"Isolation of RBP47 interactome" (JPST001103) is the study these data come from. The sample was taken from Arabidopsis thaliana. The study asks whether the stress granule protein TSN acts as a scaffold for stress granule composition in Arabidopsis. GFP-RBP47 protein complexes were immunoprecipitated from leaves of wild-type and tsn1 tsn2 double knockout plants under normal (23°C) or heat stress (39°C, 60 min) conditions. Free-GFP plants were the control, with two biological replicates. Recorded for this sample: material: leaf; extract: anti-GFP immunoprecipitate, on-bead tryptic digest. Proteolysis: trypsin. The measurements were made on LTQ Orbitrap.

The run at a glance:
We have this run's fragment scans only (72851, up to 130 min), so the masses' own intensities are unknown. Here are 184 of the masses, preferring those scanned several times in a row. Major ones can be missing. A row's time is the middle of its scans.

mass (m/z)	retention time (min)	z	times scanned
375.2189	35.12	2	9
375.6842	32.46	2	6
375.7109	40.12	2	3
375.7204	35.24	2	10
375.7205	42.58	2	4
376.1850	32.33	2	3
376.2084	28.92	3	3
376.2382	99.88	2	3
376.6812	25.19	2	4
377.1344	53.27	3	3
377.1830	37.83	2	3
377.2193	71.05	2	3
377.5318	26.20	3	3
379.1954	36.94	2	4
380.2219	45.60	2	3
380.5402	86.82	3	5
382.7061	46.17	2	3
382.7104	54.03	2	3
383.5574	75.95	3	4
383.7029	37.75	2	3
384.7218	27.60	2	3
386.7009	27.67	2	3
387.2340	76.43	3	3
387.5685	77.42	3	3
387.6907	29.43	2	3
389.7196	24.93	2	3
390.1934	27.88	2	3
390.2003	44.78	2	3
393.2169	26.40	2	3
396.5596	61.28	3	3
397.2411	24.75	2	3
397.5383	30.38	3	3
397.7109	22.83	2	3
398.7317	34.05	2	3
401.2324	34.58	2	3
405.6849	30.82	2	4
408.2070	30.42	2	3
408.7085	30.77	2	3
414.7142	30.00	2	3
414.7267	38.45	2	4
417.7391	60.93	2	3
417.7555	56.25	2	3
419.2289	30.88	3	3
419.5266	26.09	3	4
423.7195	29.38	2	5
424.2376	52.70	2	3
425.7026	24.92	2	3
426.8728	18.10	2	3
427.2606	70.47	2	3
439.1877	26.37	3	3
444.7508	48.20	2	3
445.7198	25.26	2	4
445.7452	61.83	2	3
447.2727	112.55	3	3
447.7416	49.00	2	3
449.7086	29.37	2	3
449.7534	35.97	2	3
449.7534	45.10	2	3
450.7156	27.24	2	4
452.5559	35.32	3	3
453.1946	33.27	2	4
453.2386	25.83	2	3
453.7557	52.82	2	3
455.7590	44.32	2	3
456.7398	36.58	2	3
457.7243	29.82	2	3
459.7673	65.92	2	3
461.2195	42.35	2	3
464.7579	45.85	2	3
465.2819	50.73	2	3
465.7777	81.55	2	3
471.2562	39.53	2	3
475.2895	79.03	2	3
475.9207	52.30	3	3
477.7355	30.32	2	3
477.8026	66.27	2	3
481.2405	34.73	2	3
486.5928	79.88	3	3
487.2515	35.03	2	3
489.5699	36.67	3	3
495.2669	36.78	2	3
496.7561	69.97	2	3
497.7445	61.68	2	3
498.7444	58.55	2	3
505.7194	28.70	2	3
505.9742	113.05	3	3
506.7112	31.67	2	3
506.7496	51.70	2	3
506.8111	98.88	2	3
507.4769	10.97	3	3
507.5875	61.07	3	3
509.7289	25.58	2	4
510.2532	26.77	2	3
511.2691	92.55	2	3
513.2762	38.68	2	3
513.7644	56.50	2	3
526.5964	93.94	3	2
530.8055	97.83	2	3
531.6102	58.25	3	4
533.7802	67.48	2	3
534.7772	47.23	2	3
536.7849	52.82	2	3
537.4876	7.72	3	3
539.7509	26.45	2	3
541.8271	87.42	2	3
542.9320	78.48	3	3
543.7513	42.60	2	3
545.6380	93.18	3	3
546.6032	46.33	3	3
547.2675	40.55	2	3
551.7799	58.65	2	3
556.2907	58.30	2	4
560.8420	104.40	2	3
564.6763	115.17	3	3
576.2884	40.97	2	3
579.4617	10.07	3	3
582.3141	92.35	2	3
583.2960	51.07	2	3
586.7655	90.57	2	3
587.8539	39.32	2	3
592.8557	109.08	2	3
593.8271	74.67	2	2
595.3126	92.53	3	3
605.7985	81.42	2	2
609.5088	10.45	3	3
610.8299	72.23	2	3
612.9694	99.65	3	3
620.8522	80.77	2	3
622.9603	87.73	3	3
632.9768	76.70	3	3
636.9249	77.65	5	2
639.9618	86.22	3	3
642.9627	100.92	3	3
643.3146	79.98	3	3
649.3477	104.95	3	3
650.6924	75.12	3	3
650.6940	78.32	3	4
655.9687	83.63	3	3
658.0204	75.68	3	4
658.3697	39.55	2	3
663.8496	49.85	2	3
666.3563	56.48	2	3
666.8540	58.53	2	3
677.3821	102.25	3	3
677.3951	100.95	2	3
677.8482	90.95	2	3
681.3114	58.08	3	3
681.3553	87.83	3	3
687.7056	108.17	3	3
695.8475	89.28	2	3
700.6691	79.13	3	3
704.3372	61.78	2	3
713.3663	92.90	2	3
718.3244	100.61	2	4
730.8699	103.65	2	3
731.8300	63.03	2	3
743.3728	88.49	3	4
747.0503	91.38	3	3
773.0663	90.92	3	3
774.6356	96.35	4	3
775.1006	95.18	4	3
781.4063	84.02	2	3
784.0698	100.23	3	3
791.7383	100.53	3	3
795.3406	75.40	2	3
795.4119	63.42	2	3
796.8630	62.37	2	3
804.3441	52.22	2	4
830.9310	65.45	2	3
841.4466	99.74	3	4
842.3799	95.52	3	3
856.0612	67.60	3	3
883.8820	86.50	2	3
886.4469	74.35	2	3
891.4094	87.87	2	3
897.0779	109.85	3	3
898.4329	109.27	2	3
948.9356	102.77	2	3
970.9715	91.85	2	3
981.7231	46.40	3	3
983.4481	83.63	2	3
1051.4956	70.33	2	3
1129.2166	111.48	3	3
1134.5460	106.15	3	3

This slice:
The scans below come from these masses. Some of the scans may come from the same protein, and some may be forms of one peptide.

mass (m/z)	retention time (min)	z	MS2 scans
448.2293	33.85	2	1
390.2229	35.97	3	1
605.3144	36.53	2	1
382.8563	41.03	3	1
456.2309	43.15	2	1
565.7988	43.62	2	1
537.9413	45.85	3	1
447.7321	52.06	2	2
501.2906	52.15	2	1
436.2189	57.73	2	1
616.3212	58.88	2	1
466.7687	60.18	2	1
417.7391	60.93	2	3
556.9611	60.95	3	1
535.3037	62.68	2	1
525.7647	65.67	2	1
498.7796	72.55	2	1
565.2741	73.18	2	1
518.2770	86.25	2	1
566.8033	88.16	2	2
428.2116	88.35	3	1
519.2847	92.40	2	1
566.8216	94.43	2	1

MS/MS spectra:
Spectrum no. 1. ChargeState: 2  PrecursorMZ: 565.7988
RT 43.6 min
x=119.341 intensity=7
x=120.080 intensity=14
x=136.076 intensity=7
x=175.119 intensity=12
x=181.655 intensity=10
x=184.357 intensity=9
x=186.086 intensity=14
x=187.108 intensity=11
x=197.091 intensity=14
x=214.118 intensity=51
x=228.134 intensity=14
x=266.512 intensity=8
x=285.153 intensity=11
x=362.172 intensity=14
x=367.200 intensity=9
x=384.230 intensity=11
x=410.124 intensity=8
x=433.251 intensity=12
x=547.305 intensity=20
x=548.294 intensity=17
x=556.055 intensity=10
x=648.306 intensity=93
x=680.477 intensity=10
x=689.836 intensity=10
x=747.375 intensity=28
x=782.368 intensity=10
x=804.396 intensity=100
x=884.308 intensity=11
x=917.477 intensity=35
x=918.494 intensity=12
Peptide call: VNLGVGNSGSAR [90%]
Source protein: Auxin transport protein BIG (BIG, Q9SRU2)
Peak annotations: y1+ +R = 175.119, y7+ = 648.306, y8+ +V = 747.375, y9+ +G = 804.396, y10+ +L = 917.477, b2+ +VN = 214.118, b2-NH3+ = 197.091, b4-NH3+ = 367.200, int(NL) = 228.134

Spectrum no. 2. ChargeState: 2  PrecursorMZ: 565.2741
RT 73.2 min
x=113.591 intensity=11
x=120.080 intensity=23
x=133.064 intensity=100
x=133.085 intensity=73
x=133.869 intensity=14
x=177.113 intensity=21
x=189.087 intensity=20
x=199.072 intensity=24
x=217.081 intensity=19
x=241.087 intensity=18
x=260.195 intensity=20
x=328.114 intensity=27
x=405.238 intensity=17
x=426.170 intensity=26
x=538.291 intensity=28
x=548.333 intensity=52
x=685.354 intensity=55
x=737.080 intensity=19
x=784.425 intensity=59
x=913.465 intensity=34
Peptide call: DTEVFYDLK [99%]
Source protein: DEAD-box ATP-dependent RNA helicase 21 (RH21, P93008)
Peak annotations: y2+ +LK = 260.195, y4+ +YD = 538.291, y5+ +F = 685.354, y6+ +V = 784.425, y7+ +E = 913.465, b2+ +DT = 217.081, b2-H2O+ = 199.072, b3-H2O+ = 328.114, a2+ = 189.087, imm F = 120.080

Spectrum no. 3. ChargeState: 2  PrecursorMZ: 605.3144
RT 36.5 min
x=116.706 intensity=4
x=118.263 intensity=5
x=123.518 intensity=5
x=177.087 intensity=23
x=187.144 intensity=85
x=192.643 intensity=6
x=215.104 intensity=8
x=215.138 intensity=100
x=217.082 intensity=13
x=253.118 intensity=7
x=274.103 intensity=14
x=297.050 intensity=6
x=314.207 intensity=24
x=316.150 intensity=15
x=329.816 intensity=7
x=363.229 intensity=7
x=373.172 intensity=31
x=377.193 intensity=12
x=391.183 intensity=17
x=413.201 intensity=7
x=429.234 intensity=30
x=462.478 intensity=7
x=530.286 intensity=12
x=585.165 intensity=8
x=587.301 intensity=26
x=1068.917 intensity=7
Peptide call: no reliable match

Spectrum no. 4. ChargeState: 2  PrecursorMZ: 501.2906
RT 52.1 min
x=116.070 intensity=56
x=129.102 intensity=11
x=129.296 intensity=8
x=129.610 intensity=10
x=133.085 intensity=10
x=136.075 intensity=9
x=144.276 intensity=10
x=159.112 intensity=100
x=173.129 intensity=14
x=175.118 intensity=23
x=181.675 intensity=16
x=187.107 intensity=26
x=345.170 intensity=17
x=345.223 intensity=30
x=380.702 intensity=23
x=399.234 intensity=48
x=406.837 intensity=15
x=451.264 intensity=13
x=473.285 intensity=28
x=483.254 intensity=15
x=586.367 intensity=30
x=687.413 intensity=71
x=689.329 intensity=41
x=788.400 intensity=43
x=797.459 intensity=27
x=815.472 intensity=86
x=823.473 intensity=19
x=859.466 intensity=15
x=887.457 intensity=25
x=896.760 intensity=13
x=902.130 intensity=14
Peptide call: SVQTLQGLR [99%]
Source protein: Auxin transport protein BIG (BIG, Q9SRU2)
Peak annotations: y1+ +R = 175.118, y3+ +GL = 345.223, y4+ +Q = 473.285, y5+ +L = 586.367, y6+ +T = 687.413, y7+ +Q = 815.472, b2+ +SV = 187.107, y7-H2O+ = 797.459, y7-H2O++ = 399.234, a2+ = 159.112

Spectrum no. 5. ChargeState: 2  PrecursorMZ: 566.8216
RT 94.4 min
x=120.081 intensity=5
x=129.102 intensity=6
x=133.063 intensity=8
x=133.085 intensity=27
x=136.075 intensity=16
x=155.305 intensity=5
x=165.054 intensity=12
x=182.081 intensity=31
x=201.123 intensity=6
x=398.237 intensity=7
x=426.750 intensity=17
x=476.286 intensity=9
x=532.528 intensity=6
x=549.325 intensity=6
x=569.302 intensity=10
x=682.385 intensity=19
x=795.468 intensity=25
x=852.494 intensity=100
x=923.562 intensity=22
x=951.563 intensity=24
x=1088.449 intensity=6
Peptide call: LRPSDLLGVY [99%]
Source protein: Auxin transport protein BIG (BIG, Q9SRU2)
Peak annotations: y1+ +Y = 182.081, b5+ = 569.302, b6+ +L = 682.385, b7+ +L = 795.468, b7++ = 398.237, b8+ +G = 852.494, b8++ = 426.750, b9+ +V = 951.563, b9++ = 476.286, a9+ = 923.562, imm Y = 136.075

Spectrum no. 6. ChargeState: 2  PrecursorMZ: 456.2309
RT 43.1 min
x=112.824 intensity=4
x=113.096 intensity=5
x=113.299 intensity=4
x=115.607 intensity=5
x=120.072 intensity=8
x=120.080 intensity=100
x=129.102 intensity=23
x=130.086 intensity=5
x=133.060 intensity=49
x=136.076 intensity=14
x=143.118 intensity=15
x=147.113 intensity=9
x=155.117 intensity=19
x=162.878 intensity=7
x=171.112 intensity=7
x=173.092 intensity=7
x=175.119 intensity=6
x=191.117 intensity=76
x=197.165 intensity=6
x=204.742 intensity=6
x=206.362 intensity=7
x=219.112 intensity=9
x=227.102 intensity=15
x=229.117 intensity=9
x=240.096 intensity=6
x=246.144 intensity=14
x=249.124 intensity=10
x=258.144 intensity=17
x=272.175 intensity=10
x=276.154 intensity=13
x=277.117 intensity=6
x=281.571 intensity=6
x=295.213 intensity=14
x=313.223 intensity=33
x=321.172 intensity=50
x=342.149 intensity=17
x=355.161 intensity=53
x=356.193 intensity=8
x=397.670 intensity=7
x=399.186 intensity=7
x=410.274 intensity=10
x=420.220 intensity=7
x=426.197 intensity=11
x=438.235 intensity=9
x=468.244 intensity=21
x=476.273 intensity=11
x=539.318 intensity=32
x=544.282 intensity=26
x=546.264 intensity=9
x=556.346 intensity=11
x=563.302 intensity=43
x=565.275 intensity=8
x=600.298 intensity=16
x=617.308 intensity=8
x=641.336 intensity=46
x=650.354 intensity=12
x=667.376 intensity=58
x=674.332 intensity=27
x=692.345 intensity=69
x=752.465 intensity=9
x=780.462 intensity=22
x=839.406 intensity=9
Peptide call: AFESSLEK at M+1 [99%]
Source protein: PWWP domain-containing protein 3 (PDP3, Q9FNE4)
Peak annotations: y1+ +K = 147.113, y2+ +E = 276.154, y4+ +SL = 476.273, y5+ +S = 563.302, y6+ +E = 692.345, y7+ +F = 839.406, b2+ +AF = 219.112, y1-H2O+ = 129.102, y1-NH3+ = 130.086, y2-H2O+ = 258.144, y6-H2O+ = 674.332, a2+ = 191.117, imm F = 120.080

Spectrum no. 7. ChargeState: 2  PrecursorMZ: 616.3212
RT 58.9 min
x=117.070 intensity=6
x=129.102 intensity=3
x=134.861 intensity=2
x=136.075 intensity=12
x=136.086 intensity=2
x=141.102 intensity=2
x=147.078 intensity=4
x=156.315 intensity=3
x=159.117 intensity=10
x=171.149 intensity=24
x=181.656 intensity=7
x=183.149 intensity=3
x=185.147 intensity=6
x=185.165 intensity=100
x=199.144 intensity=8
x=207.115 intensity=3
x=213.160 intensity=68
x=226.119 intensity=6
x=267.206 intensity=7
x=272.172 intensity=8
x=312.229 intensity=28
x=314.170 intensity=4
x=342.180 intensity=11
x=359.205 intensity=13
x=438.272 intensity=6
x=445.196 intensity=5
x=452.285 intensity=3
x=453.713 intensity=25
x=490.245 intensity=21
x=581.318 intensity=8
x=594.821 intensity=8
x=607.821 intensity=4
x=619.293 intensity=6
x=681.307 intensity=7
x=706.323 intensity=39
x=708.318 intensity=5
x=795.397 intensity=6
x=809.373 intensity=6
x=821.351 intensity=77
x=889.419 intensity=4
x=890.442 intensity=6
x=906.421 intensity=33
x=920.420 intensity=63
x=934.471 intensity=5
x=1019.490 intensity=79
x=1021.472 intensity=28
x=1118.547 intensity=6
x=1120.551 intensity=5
Peptide call: IVVVDSEMPSR [99%]
Source protein: Phospholipase D alpha 1 (PLDALPHA1, Q38882)
Peak annotations: y3+ +PSR = 359.205, y4+ +M = 490.245, y5+ +E = 619.293, y6+ +S = 706.323, y7+ +D = 821.351, y8+ +V = 920.420, y9+ +V = 1019.490, y10+ +V = 1118.547, b2+ +IV = 213.160, b3+ +V = 312.229, y3-NH3+ = 342.180, a2+ = 185.165, int(VV-CO) = 171.149, int(VV) = 199.144, int(VVD) = 314.170

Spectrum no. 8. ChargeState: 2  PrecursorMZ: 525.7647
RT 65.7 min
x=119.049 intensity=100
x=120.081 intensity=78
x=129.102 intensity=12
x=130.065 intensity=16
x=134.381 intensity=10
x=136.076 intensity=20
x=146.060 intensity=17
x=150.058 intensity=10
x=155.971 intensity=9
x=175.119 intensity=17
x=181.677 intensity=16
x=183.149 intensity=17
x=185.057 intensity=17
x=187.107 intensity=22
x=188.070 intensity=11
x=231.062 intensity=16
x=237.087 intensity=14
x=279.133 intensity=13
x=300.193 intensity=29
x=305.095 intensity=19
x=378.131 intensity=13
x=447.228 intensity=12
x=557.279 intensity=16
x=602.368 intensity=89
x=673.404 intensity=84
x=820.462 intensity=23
Peptide call: DDFASQLVR [99%]
Source protein: Auxin transport protein BIG (BIG, Q9SRU2)
Peak annotations: y1+ +R = 175.119, y5+ = 602.368, y6+ +A = 673.404, y7+ +F = 820.462, b2+ +DD = 231.062, b3+ +F = 378.131, imm F = 120.081

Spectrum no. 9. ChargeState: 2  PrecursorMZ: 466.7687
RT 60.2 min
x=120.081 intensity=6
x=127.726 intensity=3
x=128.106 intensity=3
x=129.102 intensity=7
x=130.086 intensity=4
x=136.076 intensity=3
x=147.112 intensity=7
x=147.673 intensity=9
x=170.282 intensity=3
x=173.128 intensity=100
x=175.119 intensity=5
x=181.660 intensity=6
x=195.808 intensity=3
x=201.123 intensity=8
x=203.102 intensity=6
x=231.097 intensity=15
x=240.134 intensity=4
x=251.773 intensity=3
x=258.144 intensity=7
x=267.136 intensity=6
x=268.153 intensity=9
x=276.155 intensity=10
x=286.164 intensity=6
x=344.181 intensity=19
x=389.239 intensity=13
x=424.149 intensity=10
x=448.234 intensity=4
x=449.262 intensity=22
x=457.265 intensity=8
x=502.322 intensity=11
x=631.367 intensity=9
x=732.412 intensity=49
Peptide call: SITEIIEK [99%]
Source protein: PWWP domain-containing protein 3 (PDP3, Q9FNE4)
Peak annotations: y1+ +K = 147.112, y2+ +E = 276.155, y3+ +I = 389.239, y4+ +I = 502.322, y5+ +E = 631.367, y6+ +T = 732.412, b2+ +SI = 201.123, y1-H2O+ = 129.102, y1-NH3+ = 130.086, y2-H2O+ = 258.144, a2+ = 173.128, int(TE-CO) = 203.102, int(TE) = 231.097, int(ITE) = 344.181, int(ITEI) = 457.265

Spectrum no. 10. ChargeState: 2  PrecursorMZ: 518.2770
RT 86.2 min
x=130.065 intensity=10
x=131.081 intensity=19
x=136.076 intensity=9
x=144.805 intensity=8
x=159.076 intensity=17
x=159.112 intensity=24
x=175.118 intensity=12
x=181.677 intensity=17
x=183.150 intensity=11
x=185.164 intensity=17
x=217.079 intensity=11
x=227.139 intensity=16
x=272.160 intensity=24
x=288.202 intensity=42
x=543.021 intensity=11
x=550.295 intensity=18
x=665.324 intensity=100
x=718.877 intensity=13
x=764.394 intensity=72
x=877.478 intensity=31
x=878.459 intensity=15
Peptide call: SALVDFDLR [99%]
Source protein: Peroxidase 34 (PER34, Q9SMU8)
Peak annotations: y1+ +R = 175.118, y2+ +L = 288.202, y4+ +FD = 550.295, y5+ +D = 665.324, y6+ +V = 764.394, y7+ +L = 877.478, b2+ +SA = 159.076, b3+ +L = 272.160, a2+ = 131.081

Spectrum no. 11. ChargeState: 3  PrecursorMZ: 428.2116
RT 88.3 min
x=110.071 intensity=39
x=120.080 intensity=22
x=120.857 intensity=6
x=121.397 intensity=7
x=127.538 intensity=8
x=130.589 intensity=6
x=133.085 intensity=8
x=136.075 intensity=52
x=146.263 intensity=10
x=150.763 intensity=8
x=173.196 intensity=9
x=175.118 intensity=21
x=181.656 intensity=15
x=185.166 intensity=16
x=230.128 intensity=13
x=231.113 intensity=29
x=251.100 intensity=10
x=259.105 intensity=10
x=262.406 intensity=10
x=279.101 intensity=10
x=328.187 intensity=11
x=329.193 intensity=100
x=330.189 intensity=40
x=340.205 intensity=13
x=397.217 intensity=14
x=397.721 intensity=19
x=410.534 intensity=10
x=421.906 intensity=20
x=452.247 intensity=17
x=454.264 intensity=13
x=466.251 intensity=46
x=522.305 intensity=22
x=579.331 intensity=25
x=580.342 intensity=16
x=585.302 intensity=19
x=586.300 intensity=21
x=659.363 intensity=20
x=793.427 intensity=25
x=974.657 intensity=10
Peptide call: YDTPFHSLFR [85%]
Source protein: Phospholipase D alpha 1 (PLDALPHA1, Q38882) (or a close relative)
Peak annotations: y1+ +R = 175.118, y4+ +SLF = 522.305, y5+ +H = 659.363, y5++ = 330.189, y7++ +PF = 452.247, b2+ +YD = 279.101, a2+ = 251.100, imm H = 110.071, imm F = 120.080, imm Y = 136.075

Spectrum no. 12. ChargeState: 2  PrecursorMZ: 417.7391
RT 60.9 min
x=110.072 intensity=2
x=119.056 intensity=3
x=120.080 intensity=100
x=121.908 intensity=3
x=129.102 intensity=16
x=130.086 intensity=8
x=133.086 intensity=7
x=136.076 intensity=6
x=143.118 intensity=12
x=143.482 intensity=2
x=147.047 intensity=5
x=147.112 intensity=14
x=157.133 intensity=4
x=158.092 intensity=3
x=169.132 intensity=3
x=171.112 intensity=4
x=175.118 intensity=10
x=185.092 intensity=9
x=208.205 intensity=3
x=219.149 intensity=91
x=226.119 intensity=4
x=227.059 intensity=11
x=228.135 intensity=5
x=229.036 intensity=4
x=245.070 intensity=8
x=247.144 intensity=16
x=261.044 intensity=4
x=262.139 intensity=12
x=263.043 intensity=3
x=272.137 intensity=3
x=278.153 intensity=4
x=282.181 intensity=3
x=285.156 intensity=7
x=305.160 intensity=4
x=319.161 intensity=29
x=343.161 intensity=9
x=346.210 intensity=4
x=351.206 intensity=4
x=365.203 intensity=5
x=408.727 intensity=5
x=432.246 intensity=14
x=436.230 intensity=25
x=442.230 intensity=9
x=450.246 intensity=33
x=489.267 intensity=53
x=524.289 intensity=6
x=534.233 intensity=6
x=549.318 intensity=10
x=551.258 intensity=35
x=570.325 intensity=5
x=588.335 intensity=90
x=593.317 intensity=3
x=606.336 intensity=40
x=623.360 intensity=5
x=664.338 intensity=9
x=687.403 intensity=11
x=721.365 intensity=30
Peptide call: FVVGLGDK [99%]
Source protein: 26S proteasome regulatory subunit 7 homolog A (RPT1A, Q9SSB5)
Peak annotations: y1+ +K = 147.112, y2+ +D = 262.139, y3+ +G = 319.161, y4+ +L = 432.246, y5+ +G = 489.267, y6+ +V = 588.335, y7+ +V = 687.403, b2+ +FV = 247.144, b3+ +V = 346.210, y1-H2O+ = 129.102, y1-NH3+ = 130.086, y6-H2O+ = 570.325, a2+ = 219.149, int(GL-CO) = 143.118, int(GL) = 171.112, int(GLG) = 228.135, int(GLGD) = 343.161, imm F = 120.080

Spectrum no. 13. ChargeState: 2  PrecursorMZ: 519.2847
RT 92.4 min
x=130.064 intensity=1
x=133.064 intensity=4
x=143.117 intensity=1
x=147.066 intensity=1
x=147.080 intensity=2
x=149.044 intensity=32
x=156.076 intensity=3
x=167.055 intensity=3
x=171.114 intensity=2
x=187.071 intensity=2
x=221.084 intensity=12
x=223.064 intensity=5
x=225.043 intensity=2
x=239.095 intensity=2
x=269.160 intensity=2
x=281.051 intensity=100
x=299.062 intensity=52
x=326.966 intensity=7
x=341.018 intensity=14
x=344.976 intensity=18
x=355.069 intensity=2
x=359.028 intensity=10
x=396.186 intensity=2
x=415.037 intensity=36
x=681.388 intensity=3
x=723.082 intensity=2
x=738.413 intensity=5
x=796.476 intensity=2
Peptide call: EGLGGLELLH [90%]
Source protein: hypothetical protein (AXX17_At5g56720, A0A178UDG0)
Peak annotations: y1+ +H = 156.076, y2+ +L = 269.160, y6+ = 681.388, y7+ +G = 738.413, b2+ +EG = 187.071, b5-H2O+ = 396.186

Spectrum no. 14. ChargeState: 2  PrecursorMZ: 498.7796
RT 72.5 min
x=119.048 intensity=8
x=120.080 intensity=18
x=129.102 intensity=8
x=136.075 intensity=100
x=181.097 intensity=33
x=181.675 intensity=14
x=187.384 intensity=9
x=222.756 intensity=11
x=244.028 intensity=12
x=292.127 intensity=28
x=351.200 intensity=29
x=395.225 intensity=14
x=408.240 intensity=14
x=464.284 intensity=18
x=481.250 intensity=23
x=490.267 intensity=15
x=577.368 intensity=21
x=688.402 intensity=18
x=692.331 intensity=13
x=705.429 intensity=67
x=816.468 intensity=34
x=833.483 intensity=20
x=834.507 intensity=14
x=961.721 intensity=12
Peptide call: YQQLLGFK [99%]
Source protein: Auxin transport protein BIG (BIG, Q9SRU2)
Peak annotations: y3+ +GFK = 351.200, y4+ +L = 464.284, y5+ +L = 577.368, y6+ +Q = 705.429, y7+ +Q = 833.483, b2+ +YQ = 292.127, y1-H2O+ = 129.102, y6-NH3+ = 688.402, precursor-NH3++ = 490.267, imm F = 120.080, imm Y = 136.075

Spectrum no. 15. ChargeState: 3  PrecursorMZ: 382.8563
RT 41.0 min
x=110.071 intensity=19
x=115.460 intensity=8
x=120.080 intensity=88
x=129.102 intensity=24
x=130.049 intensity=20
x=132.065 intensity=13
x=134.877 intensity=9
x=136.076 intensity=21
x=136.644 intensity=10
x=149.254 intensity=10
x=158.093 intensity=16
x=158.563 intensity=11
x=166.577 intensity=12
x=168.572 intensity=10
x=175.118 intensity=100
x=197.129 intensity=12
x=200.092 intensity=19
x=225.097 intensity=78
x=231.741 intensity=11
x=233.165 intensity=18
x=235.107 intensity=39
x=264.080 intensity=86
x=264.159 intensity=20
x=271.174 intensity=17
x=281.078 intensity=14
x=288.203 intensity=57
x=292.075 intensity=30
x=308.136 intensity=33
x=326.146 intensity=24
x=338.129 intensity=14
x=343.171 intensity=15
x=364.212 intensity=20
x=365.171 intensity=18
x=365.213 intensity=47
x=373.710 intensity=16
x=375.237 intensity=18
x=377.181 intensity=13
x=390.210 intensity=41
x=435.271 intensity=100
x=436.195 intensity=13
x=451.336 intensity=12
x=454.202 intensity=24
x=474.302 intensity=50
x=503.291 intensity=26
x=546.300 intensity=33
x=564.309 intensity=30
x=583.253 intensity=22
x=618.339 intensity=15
Peptide call: SHTQEEFIR [99%]
Source protein: Auxin transport protein BIG (BIG, Q9SRU2)
Peak annotations: y1+ +R = 175.118, y2+ +I = 288.203, y3+ +F = 435.271, y4+ +E = 564.309, b2+ +SH = 225.097, b3+ +T = 326.146, b4+ +Q = 454.202, b5+ +E = 583.253, y1-NH3+ = 158.093, y2-NH3+ = 271.174, y4-H2O+ = 546.300, b3-H2O+ = 308.136, b4-H2O+ = 436.195, precursor-NH3+++ = 377.181, imm H = 110.071, imm F = 120.080

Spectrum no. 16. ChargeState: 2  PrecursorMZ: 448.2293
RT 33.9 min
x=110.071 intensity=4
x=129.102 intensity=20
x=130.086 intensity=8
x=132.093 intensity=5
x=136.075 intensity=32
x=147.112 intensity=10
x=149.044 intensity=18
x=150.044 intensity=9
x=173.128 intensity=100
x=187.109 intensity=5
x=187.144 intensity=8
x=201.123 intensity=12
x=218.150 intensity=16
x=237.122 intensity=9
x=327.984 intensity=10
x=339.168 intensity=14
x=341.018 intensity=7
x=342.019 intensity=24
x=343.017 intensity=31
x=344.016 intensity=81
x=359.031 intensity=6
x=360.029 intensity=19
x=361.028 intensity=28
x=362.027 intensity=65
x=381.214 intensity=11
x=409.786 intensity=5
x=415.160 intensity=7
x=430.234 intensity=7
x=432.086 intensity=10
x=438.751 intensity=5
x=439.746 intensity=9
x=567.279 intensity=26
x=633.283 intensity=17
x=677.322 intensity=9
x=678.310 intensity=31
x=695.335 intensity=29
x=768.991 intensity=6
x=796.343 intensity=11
Peptide call: SLQGEYAK [99%]
Source protein: Auxin transport protein BIG (BIG, Q9SRU2)
Peak annotations: y1+ +K = 147.112, y2+ +A = 218.150, y3+ +Y = 381.214, y5+ +GE = 567.279, y6+ +Q = 695.335, b2+ +SL = 201.123, b6+ = 678.310, y1-H2O+ = 129.102, y1-NH3+ = 130.086, y6-H2O+ = 677.322, y6-H2O++ = 339.168, a2+ = 173.128, imm Y = 136.075

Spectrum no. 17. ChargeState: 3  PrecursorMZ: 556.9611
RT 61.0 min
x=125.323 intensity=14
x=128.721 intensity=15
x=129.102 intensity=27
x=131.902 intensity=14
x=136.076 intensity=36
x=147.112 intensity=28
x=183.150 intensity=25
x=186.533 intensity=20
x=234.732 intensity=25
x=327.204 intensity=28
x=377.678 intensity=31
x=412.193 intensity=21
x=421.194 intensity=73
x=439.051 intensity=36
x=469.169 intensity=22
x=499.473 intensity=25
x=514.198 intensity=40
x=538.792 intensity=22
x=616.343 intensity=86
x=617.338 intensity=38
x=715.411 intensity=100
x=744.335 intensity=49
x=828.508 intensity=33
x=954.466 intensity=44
Peptide call: KHEFDSPLVNNAGIK [90%]
Source protein: PWWP domain-containing protein 3 (PDP3, Q9FNE4)
Peak annotations: y1+ +K = 147.112, y6+ = 616.343, y7+ +V = 715.411, y8+ +L = 828.508, b6+ = 744.335, b7++ +P = 421.194, b8+ +L = 954.466, y1-H2O+ = 129.102, b7-H2O++ = 412.193, int(LVN) = 327.204

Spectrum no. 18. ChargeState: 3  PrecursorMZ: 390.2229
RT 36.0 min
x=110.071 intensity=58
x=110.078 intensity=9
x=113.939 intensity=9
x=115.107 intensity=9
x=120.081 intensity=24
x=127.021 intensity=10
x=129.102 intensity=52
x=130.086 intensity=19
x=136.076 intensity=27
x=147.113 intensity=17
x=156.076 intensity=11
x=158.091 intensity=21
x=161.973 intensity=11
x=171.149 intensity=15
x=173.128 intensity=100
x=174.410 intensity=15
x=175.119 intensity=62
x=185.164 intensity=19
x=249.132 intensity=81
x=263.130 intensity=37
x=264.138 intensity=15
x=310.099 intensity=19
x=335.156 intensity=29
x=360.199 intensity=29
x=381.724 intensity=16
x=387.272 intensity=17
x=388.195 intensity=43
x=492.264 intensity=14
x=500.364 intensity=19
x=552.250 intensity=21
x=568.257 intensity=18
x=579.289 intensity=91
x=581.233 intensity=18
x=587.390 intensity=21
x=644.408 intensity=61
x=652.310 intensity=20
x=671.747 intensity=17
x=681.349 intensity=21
Peptide call: RGSSHGSLLVR [99%]
Source protein: Serine/arginine-rich SC35-like splicing factor SCL30 (SCL30, Q8L3X8)
Peak annotations: y1+ +R = 175.119, y3+ +LV = 387.272, y4+ +L = 500.364, y5+ +S = 587.390, y6+ +G = 644.408, b4+ = 388.195, b5++ +H = 263.130, b7++ +GS = 335.156, y1-NH3+ = 158.091, a4+ = 360.199, imm H = 110.071

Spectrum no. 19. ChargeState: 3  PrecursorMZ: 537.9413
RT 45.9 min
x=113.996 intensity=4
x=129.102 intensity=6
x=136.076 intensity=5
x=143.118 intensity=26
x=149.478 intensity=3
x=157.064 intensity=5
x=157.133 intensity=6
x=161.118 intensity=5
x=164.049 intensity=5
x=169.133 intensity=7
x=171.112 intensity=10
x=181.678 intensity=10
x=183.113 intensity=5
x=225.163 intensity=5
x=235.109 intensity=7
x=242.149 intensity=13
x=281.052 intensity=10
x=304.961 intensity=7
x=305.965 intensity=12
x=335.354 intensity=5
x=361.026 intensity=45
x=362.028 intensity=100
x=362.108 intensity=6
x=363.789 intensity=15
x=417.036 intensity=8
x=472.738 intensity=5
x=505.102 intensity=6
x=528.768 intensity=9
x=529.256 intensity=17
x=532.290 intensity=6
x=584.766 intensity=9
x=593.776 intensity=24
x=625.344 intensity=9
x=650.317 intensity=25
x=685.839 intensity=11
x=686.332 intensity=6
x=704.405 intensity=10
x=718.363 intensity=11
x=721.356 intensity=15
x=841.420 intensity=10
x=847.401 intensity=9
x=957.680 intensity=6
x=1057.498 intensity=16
Peptide call: GLAAIESESENAHKR [99%]
Source protein: Auxin transport protein BIG (BIG, Q9SRU2)
Peak annotations: y5+ = 625.344, y7+ +SE = 841.420, y9+ +SE = 1057.498, y9++ = 529.256, y10++ +E = 593.776, y11++ +I = 650.317, y12++ +A = 685.839, y13++ +A = 721.356, b2+ +GL = 171.112, b3+ +A = 242.149, y10-H2O++ = 584.766, a2+ = 143.118

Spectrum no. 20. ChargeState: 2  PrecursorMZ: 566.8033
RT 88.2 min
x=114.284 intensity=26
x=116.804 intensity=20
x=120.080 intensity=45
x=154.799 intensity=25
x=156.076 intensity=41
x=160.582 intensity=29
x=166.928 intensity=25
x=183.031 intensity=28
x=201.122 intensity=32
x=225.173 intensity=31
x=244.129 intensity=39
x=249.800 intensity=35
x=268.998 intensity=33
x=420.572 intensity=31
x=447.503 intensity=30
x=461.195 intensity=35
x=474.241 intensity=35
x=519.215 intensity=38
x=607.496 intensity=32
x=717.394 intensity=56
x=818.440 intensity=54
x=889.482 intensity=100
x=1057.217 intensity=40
Peptide call: SGVATSFLTLH [90%]
Source protein: DEAD-box ATP-dependent RNA helicase 21 (RH21, P93008)
Peak annotations: y1+ +H = 156.076, y6+ = 717.394, y7+ +T = 818.440, y8+ +A = 889.482, b3+ +SGV = 244.129, imm F = 120.080

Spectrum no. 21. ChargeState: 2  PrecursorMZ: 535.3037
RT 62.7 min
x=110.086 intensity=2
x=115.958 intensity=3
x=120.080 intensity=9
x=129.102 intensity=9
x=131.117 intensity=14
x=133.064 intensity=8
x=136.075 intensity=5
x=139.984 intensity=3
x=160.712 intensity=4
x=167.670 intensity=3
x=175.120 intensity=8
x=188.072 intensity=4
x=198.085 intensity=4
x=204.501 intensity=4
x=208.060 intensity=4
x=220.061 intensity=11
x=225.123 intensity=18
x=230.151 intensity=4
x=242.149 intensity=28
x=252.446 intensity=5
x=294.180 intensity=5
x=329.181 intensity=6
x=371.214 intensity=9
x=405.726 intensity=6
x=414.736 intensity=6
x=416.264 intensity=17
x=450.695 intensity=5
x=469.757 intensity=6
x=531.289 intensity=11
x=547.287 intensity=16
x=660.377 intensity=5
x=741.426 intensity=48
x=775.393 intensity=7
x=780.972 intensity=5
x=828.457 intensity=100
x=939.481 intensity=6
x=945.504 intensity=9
Peptide call: LQSPIDIQR [98%]
Source protein: Alpha carbonic anhydrase 1, chloroplastic (ACA1, O04846)
Peak annotations: y1+ +R = 175.120, y3+ +IQ = 416.264, y4+ +D = 531.289, y6+ +PI = 741.426, y6++ = 371.214, y7+ +S = 828.457, y7++ = 414.736, b2+ +LQ = 242.149, b3+ +S = 329.181, y7-H2O++ = 405.726, y8-NH3+ = 939.481, y8-H2O++ = 469.757, b2-NH3+ = 225.123

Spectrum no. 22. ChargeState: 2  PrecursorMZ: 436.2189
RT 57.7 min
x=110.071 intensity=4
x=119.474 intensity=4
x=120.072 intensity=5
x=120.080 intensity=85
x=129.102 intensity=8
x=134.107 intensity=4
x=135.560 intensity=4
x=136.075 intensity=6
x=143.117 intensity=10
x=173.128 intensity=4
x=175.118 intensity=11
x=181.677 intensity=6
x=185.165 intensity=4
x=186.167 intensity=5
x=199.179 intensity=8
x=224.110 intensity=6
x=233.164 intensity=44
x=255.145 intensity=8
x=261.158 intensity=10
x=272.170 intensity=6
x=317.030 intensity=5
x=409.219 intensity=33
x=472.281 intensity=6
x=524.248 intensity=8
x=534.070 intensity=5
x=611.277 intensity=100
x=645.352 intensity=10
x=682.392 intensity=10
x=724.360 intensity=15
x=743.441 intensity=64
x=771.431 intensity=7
Peptide call: FLSDFSR [99%]
Source protein: PWWP domain-containing protein 3 (PDP3, Q9FNE4)
Peak annotations: y1+ +R = 175.118, y3+ +FS = 409.219, y4+ +D = 524.248, y5+ +S = 611.277, y6+ +L = 724.360, b2+ +FL = 261.158, a2+ = 233.164, imm F = 120.080

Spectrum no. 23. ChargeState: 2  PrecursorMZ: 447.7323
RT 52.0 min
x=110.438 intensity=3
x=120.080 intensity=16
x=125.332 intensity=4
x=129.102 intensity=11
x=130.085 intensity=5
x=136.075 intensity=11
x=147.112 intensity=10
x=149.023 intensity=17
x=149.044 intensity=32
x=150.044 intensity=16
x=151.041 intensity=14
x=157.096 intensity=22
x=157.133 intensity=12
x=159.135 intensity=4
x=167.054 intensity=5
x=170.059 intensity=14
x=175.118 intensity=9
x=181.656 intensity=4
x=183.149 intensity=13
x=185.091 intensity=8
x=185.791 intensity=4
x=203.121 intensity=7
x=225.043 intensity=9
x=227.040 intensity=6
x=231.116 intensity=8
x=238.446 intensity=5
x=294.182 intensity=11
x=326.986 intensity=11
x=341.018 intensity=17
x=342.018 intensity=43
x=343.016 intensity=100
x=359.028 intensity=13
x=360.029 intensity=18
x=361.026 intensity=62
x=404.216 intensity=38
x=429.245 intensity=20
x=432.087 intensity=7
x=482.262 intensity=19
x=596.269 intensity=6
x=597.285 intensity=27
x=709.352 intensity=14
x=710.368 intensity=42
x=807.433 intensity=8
Peptide call: SPLDTSFK [99%]
Source protein: Alpha carbonic anhydrase 1, chloroplastic (ACA1, O04846)
Peak annotations: y1+ +K = 147.112, y2+ +F = 294.182, y4+ +TS = 482.262, y5+ +D = 597.285, y6+ +L = 710.368, y7+ +P = 807.433, y7++ = 404.216, b2+ +SP = 185.091, y1-H2O+ = 129.102, y1-NH3+ = 130.085, a2+ = 157.096, imm F = 120.080

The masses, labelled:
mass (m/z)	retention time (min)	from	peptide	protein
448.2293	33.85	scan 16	SLQGEYAK	BIG
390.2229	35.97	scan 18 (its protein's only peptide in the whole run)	RGSSHGSLLVR	SCL30 (rests on one peptide)
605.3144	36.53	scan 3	unassigned	-
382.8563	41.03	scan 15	SHTQEEFIR	BIG
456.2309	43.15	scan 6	AFESSLEK at M+1	PDP3
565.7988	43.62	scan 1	VNLGVGNSGSAR	BIG
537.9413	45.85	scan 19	GLAAIESESENAHKR	BIG
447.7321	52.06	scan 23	SPLDTSFK	ACA1
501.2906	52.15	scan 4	SVQTLQGLR	BIG
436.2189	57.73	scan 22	FLSDFSR	PDP3
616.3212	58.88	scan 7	IVVVDSEMPSR	PLDALPHA1
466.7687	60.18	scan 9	SITEIIEK	PDP3
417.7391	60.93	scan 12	FVVGLGDK	RPT1A
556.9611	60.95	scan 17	KHEFDSPLVNNAGIK	PDP3
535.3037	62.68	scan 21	LQSPIDIQR	ACA1
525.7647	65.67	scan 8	DDFASQLVR	BIG
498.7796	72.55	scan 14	YQQLLGFK	BIG
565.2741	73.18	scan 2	DTEVFYDLK	RH21
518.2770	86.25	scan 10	SALVDFDLR	PER34
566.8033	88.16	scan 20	SGVATSFLTLH	RH21
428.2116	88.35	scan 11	YDTPFHSLFR	PLDALPHA1 (or a close relative)
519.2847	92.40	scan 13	EGLGGLELLH	hypothetical protein (A0A178UDG0)
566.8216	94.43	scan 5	LRPSDLLGVY	BIG

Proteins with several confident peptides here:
- Scans 1, 4, 5, 8, 14, 15, 16 and 19: 8 peptides of Auxin transport protein BIG (BIG, Q9SRU2). These scans cover residues 1093-1100, 2875-2883, 3539-3561, 3623-3631, 4166-4174, 4710-4719 and 4725-4736 of its 5098 residues.
- Scans 2 and 20: 2 peptides of DEAD-box ATP-dependent RNA helicase 21 (RH21, P93008). These scans cover residues 673-692 of its 733 residues.
- Scans 6, 9, 17 and 22: 4 peptides of PWWP domain-containing protein 3 (PDP3, Q9FNE4). These scans cover residues 229-243, 383-390, 545-551 and 919-926 of its 1008 residues.
- Scans 7 and 11: 2 peptides of Phospholipase D alpha 1 (PLDALPHA1, Q38882). These scans cover residues 335-345 and 367-376 of its 810 residues. 1 of the peptides could also come from a close relative.
- Scans 21 and 23: 2 peptides of Alpha carbonic anhydrase 1, chloroplastic (ACA1, O04846). These scans cover residues 57-65 and 241-248 of its 284 residues.